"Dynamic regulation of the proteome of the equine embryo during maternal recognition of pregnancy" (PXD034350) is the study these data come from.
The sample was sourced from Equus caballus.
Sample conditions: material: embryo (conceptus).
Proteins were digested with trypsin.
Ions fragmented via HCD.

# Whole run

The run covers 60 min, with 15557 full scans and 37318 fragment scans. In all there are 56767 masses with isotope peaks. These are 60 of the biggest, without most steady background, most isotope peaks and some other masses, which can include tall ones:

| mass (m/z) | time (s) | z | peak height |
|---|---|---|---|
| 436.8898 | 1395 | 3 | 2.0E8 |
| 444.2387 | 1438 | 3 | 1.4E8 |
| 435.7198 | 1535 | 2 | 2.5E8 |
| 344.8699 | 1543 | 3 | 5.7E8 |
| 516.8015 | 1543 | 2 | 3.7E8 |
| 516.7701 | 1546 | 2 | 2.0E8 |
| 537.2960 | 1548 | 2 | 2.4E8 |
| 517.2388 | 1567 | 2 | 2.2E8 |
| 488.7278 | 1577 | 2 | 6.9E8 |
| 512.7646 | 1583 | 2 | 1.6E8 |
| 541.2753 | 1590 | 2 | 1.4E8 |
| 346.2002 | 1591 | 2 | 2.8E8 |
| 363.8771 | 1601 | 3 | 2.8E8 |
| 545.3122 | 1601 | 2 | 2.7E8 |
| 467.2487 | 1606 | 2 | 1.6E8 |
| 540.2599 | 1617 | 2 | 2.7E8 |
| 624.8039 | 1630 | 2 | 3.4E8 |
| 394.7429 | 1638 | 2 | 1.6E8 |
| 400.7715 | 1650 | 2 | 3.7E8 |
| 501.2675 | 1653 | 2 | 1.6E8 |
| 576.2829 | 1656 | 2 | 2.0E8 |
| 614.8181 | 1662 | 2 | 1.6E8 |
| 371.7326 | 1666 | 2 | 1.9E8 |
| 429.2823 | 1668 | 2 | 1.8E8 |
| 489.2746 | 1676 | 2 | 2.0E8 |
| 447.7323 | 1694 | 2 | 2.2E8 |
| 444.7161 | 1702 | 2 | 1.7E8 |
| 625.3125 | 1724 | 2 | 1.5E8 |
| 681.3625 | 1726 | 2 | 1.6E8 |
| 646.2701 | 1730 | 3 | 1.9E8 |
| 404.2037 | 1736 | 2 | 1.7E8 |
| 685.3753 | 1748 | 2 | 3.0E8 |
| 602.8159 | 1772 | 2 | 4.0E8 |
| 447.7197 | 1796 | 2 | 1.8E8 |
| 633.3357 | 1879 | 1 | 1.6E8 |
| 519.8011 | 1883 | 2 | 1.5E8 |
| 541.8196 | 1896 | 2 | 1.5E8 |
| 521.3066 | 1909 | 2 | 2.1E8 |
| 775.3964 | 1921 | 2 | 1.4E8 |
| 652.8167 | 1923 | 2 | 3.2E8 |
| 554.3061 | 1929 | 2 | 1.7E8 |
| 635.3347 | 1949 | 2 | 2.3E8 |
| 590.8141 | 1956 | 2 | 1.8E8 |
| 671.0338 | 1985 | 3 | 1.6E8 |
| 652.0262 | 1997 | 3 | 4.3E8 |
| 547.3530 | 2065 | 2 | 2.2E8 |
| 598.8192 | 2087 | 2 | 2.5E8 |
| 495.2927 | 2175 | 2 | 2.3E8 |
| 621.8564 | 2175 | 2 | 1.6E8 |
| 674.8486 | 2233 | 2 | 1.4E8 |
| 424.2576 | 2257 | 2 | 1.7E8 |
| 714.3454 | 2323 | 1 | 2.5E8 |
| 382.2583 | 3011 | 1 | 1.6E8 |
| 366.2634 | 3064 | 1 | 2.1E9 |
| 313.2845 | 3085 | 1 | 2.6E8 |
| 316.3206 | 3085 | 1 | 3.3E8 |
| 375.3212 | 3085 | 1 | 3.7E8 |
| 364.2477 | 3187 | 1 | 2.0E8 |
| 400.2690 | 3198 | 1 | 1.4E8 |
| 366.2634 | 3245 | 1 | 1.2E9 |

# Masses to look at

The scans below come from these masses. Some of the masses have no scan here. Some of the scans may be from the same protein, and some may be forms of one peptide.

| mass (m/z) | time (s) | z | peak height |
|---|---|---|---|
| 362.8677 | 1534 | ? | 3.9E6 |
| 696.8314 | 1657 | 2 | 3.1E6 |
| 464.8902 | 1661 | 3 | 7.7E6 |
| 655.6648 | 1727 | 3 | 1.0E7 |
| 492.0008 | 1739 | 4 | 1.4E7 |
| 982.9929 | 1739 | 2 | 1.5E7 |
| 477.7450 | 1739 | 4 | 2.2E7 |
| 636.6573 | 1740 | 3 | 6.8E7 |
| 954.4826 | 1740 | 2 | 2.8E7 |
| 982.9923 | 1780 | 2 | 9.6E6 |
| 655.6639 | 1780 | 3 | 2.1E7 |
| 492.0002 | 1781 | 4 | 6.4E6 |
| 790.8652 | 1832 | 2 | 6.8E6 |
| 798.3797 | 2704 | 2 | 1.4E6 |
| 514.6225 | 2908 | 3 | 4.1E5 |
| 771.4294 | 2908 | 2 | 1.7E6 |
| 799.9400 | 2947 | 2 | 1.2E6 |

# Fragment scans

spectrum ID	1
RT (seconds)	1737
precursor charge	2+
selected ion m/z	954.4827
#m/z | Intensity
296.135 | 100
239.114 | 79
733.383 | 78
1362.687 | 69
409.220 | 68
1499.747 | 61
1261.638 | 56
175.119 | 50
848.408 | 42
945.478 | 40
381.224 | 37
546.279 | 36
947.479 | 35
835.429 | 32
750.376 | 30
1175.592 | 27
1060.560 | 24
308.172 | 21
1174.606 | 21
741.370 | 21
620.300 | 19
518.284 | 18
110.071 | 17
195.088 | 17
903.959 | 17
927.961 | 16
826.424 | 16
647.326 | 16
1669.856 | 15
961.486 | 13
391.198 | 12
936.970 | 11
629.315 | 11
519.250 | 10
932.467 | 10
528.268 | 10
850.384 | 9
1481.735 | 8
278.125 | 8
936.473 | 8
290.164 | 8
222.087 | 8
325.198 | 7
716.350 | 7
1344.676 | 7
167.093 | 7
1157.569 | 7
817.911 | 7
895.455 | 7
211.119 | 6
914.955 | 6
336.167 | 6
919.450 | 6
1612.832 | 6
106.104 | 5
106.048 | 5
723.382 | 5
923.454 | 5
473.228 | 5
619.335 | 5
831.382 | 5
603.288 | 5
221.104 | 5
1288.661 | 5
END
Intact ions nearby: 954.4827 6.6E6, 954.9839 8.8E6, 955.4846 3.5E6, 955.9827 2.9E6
Call: THGIHTSNIVDLTQTDR (firm)
Annotated peaks: 175.119: y1, 519.250: y4, 620.300: y5, 733.383: y6, 947.479: y8, 1174.606: y10, 1261.638: y11, 1362.687: y12, 1499.747: y13, 750.376: y13++, 1612.832: y14, 1669.856: y15, 835.429: y15++, 903.959: y16++, 239.114: b2, 296.135: b3, 409.220: b4, 546.279: b5, 647.326: b6, 848.408: b8, 961.486: b9, 1060.560: b10, 1288.661: b12, 1344.676: y12-H2O, 1481.735: y13-H2O, 741.370: y13-H2O++, 826.424: y15-H2O++, 221.104: b2-H2O, 278.125: b3-H2O, 528.268: b5-H2O, 629.315: b6-H2O, 716.350: b7-H2O, 831.382: b8-NH3, 1157.569: b11-H2O, 211.119: a2, 381.224: a4, 518.284: a5, 619.335: a6, 945.478: precursor-H2O++, 167.093: HG-CO internal, 195.088: HG internal, 308.172: HGI internal, 110.071: Imm-H

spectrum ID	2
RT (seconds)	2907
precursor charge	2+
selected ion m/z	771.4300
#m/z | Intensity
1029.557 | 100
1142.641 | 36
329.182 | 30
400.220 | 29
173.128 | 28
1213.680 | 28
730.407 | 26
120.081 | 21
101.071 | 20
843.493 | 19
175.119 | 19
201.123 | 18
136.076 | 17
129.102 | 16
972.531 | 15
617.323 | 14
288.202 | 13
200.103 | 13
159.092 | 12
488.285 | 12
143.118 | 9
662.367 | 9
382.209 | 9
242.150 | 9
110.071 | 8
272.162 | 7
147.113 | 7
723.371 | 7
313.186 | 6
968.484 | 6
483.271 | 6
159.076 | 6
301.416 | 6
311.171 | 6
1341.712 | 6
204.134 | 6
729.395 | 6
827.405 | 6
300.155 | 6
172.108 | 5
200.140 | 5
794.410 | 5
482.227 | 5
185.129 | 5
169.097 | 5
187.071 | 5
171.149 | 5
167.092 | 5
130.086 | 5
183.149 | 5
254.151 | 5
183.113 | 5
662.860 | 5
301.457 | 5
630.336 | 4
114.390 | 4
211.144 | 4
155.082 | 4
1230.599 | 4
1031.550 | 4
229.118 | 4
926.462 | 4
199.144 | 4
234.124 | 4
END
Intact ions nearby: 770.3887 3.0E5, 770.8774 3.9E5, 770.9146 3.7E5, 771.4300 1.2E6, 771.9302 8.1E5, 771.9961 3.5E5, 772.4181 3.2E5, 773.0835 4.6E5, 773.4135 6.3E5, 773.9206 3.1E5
Call: SLQALGEIIEAELR (firm)
Annotated peaks: 175.119: y1, 288.202: y2, 488.285: y4, 617.323: y5, 730.407: y6, 843.493: y7, 972.531: y8, 1029.557: y9, 1142.641: y10, 1213.680: y11, 201.123: b2, 329.182: b3, 400.220: b4, 662.367: y12-H2O++, 662.860: y12-NH3++, 183.113: b2-H2O, 311.171: b3-H2O, 382.209: b4-H2O, 173.128: a2, 159.076: GE-CO internal, 172.108: QA-CO internal, 185.129: AL internal, 187.071: GE internal, 200.103: QA internal, 242.150: LQ internal, 300.155: LGE internal, 313.186: LQA internal, 101.071: Imm-Q

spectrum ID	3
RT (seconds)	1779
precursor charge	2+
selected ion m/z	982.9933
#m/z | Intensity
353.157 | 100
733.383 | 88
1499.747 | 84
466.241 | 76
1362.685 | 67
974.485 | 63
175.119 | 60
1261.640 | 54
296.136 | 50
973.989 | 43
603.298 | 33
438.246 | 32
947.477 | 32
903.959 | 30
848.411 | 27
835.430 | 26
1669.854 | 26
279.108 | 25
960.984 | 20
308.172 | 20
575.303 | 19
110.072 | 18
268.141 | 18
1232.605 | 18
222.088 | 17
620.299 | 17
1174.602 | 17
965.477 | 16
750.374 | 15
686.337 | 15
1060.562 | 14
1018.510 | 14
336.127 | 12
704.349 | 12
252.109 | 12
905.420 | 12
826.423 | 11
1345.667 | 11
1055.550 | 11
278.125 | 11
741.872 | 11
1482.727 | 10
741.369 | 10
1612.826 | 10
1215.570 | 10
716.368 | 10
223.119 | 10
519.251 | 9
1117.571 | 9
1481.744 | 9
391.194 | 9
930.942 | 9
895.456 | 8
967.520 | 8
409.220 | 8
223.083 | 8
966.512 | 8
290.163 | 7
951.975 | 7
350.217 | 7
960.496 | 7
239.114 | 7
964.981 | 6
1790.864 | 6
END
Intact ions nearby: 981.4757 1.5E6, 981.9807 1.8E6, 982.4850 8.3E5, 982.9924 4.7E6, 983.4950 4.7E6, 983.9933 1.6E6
Compared with scan 1, the neutral mass is about 57.02 Da heavier. The peaks in common include that scan's y11, y12, y13, y13++, y14, y15, y15++ and y16++. Moved by the same mass: scan 1's b2 to 296.136, b3 to 353.157, b4 to 466.241, b5 to 603.298, b6 to 704.349.
Call: (cam)-THGIHTSNIVDLTQTDR (good)
Annotated peaks: 175.119: y1, 391.194: y3, 519.251: y4, 620.299: y5, 733.383: y6, 848.411: y7, 947.477: y8, 1060.562: y9, 1174.602: y10, 1261.640: y11, 1362.685: y12, 1499.747: y13, 750.374: y13++, 1612.826: y14, 1669.854: y15, 835.430: y15++, 903.959: y16++, 296.136: b2, 353.157: b3, 466.241: b4, 603.298: b5, 704.349: b6, 905.420: b8, 1018.510: b9, 1117.571: b10, 1232.605: b11, 1790.864: b16, 1481.744: y13-H2O, 1482.727: y13-NH3, 741.369: y13-H2O++, 826.423: y15-H2O++, 278.125: b2-H2O, 686.337: b6-H2O, 1215.570: b11-NH3, 268.141: a2, 438.246: a4, 575.303: a5, 973.989: precursor-H2O++, 974.485: precursor-NH3++, 239.114: HT internal, 308.172: HGI internal, 409.220: GIHT internal, 110.072: Imm-H, 741.872: y13-H2O++ isotope

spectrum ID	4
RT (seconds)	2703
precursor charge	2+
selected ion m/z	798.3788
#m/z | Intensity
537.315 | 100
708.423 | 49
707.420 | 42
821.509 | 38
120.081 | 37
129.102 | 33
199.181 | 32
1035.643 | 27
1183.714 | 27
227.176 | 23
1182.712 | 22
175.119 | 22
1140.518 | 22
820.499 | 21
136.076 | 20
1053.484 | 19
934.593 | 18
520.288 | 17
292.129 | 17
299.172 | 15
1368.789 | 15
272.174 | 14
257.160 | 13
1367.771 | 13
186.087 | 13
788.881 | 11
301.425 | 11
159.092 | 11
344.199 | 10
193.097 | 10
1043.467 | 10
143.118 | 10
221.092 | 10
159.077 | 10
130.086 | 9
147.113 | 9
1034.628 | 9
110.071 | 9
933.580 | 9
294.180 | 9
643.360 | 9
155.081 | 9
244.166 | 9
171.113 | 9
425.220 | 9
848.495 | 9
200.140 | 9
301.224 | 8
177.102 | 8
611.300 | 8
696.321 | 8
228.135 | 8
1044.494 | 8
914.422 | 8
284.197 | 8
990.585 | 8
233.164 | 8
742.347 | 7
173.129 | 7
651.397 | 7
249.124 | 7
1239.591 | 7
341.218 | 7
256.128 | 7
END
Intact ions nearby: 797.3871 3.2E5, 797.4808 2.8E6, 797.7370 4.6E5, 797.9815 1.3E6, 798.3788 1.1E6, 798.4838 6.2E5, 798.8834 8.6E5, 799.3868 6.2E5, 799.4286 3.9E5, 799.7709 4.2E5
Call: (cam)-TPTVSPDVMWMFK (fair)
Annotated peaks: 147.113: y1, 294.180: y2, 425.220: y3, 611.300: y4, 742.347: y5, 1053.484: y8, 1140.518: y9, 1239.591: y10, 159.077: b1, 256.128: b2, 129.102: y1-H2O, 130.086: y1-NH3, 228.135: a2, 120.081: Imm-F, 159.092: Imm-W

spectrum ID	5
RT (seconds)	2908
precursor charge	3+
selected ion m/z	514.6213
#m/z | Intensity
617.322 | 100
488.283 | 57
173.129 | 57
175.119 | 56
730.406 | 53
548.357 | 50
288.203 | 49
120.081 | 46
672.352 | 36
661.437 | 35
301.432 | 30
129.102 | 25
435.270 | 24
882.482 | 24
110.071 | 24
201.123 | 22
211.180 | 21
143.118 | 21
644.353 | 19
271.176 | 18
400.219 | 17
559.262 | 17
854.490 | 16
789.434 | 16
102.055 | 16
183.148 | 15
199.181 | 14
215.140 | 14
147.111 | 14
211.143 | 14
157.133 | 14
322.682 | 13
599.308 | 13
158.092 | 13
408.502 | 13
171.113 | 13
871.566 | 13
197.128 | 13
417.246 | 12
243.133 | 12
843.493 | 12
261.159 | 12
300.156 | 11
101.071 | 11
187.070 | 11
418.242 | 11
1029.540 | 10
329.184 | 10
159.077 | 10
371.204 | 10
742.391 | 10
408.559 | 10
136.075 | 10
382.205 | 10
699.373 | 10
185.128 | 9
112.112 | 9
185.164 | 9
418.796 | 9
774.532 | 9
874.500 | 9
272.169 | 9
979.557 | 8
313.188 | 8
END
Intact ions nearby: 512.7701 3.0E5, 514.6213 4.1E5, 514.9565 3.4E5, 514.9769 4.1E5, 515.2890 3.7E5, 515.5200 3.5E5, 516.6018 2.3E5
Same neutral mass as scan 2, in a different charge state and at about the same time. Shared peaks include scan 2's b3, b4, y1, y2, y4, y5, y6 and y7.
Call: SLQALGEIIEAELR (firm)
Annotated peaks: 175.119: y1, 288.203: y2, 417.246: y3, 488.283: y4, 617.322: y5, 730.406: y6, 843.493: y7, 201.123: b2, 329.184: b3, 400.219: b4, 699.373: b7, 158.092: y1-NH3, 271.176: y2-NH3, 382.205: b4-H2O, 173.129: a2, 143.118: LG-CO internal, 157.133: AL-CO internal, 159.077: GE-CO internal, 171.113: LG internal, 185.128: AL internal, 187.070: GE internal, 215.140: EI-CO internal, 243.133: EI internal, 300.156: LGE internal, 313.188: LQA internal, 101.071: Imm-Q, 102.055: Imm-E
Looks chimeric with: LREC(cam)LPLIIFLR (3+), giving 435.270: y3, 548.357: y4, 559.262: b4, 661.437: y5, 672.352: b5, 882.482: b7

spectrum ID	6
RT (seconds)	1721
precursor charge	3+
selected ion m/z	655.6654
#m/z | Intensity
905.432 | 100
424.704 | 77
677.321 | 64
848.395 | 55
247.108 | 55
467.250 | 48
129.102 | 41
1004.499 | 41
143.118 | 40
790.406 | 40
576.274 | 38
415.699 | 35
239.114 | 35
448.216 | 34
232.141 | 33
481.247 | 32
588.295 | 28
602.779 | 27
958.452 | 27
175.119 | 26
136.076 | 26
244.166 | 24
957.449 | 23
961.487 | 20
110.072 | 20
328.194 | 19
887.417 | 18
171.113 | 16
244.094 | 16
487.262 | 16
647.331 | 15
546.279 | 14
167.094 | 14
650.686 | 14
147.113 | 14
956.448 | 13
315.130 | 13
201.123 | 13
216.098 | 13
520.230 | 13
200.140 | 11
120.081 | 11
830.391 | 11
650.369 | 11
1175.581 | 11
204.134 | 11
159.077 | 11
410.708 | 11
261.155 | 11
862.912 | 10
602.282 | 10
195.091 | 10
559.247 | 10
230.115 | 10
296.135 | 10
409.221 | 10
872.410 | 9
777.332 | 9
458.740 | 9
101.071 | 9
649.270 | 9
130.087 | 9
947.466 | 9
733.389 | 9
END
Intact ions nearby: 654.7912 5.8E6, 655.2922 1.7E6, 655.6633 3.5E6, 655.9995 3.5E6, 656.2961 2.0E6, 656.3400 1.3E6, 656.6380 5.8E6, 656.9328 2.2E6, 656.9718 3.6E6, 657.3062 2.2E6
Relative to scan 1, this peptide measures about 57.02 Da heavier. Recurring here: that scan's b2, b3, b4, b5, b6, b8, b9 and y1. Shifted by that mass: that scan's y4 to 576.274, y5 to 677.321, y6 to 790.406, y8 to 1004.499.
Call: THGIHTSNIVDLTQTD(cam)R (fair)
Annotated peaks: 175.119: y1, 448.216: y3, 576.274: y4, 677.321: y5, 790.406: y6, 905.432: y7, 1004.499: y8, 239.114: b2, 296.135: b3, 409.221: b4, 546.279: b5, 647.331: b6, 848.395: b8, 424.704: b8++, 961.487: b9, 481.247: b9++, 1175.581: b11, 588.295: b11++, 216.098: y3-NH3++, 559.247: y4-NH3, 887.417: y7-H2O, 830.391: b8-H2O, 415.699: b8-H2O++, 143.118: GI-CO internal, 171.113: GI internal, 230.115: TQ internal, 101.071: Imm-Q, 110.072: Imm-H

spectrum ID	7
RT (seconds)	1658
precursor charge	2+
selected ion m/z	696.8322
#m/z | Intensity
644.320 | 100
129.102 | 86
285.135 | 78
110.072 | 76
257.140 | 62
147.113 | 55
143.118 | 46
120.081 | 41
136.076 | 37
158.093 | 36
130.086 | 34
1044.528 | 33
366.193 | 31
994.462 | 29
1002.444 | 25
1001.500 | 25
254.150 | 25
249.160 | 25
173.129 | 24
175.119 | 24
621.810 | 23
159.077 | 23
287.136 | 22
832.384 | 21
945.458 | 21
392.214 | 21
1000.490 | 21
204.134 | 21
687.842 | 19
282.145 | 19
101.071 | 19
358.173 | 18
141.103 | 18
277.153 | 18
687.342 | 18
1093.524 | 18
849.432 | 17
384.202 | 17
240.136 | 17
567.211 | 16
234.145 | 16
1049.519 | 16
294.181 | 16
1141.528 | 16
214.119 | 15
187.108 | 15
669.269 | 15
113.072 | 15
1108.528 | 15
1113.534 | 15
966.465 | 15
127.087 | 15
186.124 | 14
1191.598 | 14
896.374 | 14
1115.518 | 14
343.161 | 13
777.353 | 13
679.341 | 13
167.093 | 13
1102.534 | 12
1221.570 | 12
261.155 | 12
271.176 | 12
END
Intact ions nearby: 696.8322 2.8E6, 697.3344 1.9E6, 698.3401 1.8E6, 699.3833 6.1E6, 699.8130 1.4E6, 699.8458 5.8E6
Call: HFVIFC(cam)AHSM(ox)K (good)
Annotated peaks: 147.113: y1, 896.374: y7, 1108.528: y9, 285.135: b2, 384.202: b3, 129.102: y1-H2O, 130.086: y1-NH3, 945.458: y8-CH4SO, 1044.528: y9-CH4SO, 1191.598: y10-CH4SO, 366.193: b3-H2O, 257.140: a2, 110.072: Imm-H, 120.081: Imm-F

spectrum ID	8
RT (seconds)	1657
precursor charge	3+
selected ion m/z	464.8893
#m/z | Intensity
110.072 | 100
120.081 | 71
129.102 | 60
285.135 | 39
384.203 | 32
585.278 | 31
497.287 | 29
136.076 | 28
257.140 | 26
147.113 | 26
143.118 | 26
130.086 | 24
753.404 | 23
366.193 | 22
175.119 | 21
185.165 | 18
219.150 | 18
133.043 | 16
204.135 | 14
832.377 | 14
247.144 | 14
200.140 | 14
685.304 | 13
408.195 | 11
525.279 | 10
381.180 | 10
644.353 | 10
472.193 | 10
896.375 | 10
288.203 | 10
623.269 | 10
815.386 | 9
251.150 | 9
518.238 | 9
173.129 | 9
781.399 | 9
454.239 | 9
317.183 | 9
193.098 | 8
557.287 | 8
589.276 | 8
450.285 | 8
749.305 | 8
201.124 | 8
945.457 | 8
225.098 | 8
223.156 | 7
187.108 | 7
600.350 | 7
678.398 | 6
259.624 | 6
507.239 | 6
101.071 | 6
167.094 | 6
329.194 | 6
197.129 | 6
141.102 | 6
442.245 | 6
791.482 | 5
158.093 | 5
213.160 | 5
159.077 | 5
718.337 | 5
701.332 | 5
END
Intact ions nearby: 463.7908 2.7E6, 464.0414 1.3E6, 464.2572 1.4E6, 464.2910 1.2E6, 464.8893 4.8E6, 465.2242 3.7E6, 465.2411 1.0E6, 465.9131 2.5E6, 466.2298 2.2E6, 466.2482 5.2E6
The same neutral mass as scan 7, at another charge and at about the same time. Recurring here: that scan's b2, b3, y1 and y7.
Call: HFVIFC(cam)AHSM(ox)K (firm)
Annotated peaks: 147.113: y1, 381.180: y3, 518.238: y4, 259.624: y4++, 589.276: y5, 749.305: y6, 896.375: y7, 285.135: b2, 384.203: b3, 497.287: b4, 644.353: b5, 129.102: y1-H2O, 130.086: y1-NH3, 317.183: y3-CH4SO, 454.239: y4-CH4SO, 525.279: y5-CH4SO, 685.304: y6-CH4SO, 832.377: y7-CH4SO, 945.457: y8-CH4SO, 366.193: b3-H2O, 257.140: a2, 185.165: VI-CO internal, 213.160: VI internal, 219.150: FV-CO internal, 225.098: HS internal, 247.144: FV internal, 110.072: Imm-H, 120.081: Imm-F, 133.043: Imm-C(cam)

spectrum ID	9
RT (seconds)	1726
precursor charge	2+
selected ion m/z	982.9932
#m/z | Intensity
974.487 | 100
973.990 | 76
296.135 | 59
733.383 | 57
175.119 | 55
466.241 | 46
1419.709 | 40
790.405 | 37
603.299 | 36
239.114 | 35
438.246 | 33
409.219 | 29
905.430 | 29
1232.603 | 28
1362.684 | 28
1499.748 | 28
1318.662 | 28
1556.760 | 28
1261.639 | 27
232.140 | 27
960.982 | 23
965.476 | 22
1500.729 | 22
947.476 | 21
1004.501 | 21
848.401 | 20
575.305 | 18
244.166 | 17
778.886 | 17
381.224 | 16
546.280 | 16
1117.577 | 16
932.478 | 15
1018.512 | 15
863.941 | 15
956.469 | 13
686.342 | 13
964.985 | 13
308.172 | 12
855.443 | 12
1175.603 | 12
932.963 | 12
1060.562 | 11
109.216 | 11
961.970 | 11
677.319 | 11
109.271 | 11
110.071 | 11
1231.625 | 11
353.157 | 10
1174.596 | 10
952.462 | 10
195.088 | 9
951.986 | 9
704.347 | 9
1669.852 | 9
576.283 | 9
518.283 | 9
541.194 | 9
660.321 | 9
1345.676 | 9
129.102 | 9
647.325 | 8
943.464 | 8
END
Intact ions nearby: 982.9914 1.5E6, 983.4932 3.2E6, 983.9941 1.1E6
Call: no reliable match

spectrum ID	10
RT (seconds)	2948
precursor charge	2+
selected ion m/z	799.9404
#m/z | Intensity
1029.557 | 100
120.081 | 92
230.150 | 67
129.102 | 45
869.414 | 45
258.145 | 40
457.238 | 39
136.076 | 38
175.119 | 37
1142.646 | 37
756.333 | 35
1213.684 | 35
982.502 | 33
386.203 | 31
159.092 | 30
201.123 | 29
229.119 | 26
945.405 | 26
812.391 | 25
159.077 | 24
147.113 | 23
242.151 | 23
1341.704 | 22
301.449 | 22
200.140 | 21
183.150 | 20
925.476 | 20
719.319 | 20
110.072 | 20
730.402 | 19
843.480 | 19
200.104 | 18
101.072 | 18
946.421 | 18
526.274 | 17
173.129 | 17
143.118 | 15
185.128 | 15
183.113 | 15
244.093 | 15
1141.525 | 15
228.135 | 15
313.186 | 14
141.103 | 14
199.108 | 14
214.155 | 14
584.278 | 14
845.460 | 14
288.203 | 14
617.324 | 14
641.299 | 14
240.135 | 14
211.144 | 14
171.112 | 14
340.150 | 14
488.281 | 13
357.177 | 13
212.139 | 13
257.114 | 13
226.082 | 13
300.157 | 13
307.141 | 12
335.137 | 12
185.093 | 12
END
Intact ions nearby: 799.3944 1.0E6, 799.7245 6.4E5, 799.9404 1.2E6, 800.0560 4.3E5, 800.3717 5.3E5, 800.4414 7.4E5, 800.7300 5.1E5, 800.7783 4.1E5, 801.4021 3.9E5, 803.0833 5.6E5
Compared with scan 2, the neutral mass is about 57.02 Da heavier. Shared peaks include that scan's y2, y4, y5, y6, y7, y9, y10 and y11. Shifted by that mass: that scan's b2 to 258.145, b3 to 386.203, b4 to 457.238.
Call: (cam)-SLQALGEIIEAELR (fair)
Annotated peaks: 175.119: y1, 288.203: y2, 488.281: y4, 617.324: y5, 730.402: y6, 843.480: y7, 1029.557: y9, 1142.646: y10, 1213.684: y11, 258.145: b2, 386.203: b3, 457.238: b4, 240.135: b2-H2O, 230.150: a2, 242.151: ALG internal, 300.157: LGE internal, 313.186: LQA internal, 101.072: Imm-Q

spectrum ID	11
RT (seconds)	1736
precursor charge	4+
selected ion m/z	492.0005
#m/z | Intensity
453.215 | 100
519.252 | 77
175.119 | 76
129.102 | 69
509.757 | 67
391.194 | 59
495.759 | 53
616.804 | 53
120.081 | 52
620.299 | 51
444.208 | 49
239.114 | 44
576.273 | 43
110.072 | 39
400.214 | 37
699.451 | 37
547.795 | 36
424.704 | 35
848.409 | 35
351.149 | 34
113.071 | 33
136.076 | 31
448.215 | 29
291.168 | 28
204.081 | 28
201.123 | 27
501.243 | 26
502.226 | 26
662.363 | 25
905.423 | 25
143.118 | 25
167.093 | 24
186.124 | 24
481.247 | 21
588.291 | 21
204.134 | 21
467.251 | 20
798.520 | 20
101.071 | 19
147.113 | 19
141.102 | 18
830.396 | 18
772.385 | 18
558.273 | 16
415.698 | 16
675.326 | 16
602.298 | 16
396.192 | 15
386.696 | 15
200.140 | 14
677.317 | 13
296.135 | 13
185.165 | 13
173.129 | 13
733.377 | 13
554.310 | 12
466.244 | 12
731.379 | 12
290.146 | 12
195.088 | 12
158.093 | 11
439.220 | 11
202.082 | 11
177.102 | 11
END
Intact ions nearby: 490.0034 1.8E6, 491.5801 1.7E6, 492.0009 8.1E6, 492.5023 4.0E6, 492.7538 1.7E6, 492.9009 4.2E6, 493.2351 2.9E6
Call: THGIH(cam)TSNIVDLTQTDR (tentative) / TH(cam)GIHTSNIVDLTQTDR (speculative) / (cam)-THGIHTSNIVDLTQTDR (speculative)
Same sequence; the site is what is uncertain.
Annotated peaks for the first candidate: 175.119: y1, 290.146: y2, 391.194: y3, 519.252: y4, 620.299: y5, 733.377: y6, 848.409: y7, 424.704: y7++, 239.114: b2, 296.135: b3, 396.192: b7++, 905.423: b8, 453.215: b8++, 509.757: b9++, 616.804: b11++, 158.093: y1-NH3, 501.243: y4-H2O, 502.226: y4-NH3, 830.396: y7-H2O, 444.208: b8-H2O++, 167.093: HG-CO internal, 195.088: HG internal, 202.082: SN internal, 466.244: GIH(cam)T internal, 101.071: Imm-Q, 110.072: Imm-H

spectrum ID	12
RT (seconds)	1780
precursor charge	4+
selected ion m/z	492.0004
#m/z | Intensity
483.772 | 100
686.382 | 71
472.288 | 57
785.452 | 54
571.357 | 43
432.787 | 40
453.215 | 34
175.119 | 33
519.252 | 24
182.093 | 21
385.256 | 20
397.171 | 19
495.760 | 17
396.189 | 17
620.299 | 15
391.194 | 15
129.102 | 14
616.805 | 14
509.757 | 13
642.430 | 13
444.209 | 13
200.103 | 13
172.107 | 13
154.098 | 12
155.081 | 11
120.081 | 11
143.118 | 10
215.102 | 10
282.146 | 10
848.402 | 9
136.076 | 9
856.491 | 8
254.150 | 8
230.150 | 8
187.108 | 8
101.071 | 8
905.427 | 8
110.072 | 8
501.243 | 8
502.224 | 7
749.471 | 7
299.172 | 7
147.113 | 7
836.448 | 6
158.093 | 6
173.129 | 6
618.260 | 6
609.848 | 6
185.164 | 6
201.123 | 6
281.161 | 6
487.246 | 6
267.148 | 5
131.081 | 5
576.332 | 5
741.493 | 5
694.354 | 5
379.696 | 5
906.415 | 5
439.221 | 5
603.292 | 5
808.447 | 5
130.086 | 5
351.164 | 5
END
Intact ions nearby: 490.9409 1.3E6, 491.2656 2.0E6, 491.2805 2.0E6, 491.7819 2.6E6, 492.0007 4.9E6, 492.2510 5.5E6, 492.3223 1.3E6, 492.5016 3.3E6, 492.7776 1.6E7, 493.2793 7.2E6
Call: (cam)-THGIHTSNIVDLTQTDR (tentative) / THGIH(cam)TSNIVDLTQTDR (speculative) / TH(cam)GIHTSNIVDLTQTDR (speculative)
Same sequence; the site is what is uncertain.
Annotated peaks for the first candidate: 175.119: y1, 391.194: y3, 519.252: y4, 620.299: y5, 905.427: b8, 453.215: b8++, 509.757: b9++, 616.805: b11++, 158.093: y1-NH3, 501.243: y4-H2O, 502.224: y4-NH3, 444.209: b8-H2O++, 131.081: a1, 101.071: Imm-Q, 110.072: Imm-H

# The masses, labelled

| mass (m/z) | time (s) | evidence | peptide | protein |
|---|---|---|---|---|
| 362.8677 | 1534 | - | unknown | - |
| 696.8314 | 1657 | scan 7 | HFVIFC(cam)AHSM(ox)K | Uterocalin (Q28388) |
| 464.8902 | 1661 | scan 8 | HFVIFC(cam)AHSM(ox)K | Uterocalin (Q28388) |
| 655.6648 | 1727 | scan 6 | THGIHTSNIVDLTQTD(cam)R (uncertain) | Uterocalin (Q28388), if the peptide is right |
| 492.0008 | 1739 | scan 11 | THGIH(cam)TSNIVDLTQTDR (only a guess) | Uterocalin (Q28388), if the peptide is right |
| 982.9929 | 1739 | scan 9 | unknown | - |
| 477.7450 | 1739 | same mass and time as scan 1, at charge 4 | THGIHTSNIVDLTQTDR | Uterocalin (Q28388) |
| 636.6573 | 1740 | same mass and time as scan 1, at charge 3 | THGIHTSNIVDLTQTDR | Uterocalin (Q28388) |
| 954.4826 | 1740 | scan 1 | THGIHTSNIVDLTQTDR | Uterocalin (Q28388) |
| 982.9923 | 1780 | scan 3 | (cam)-THGIHTSNIVDLTQTDR | Uterocalin (Q28388) |
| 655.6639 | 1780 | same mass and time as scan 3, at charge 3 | (cam)-THGIHTSNIVDLTQTDR | Uterocalin (Q28388) |
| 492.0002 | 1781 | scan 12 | (cam)-THGIHTSNIVDLTQTDR (only a guess) | Uterocalin (Q28388), if the peptide is right |
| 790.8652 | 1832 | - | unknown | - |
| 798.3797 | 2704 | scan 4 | (cam)-TPTVSPDVMWMFK (uncertain) | Uterocalin (Q28388), if the peptide is right |
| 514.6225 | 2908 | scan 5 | SLQALGEIIEAELR | FARSA |
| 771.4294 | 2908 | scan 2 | SLQALGEIIEAELR | FARSA |
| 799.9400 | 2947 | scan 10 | (cam)-SLQALGEIIEAELR (uncertain) | FARSA, if the peptide is right |

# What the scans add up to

- Scans 1, 3, 7 and 8: 2 peptides of Uterocalin (Q28388). These scans cover residues 117-127 and 158-174 of its 180 residues. Scans 4, 6, 11 and 12 may belong here too.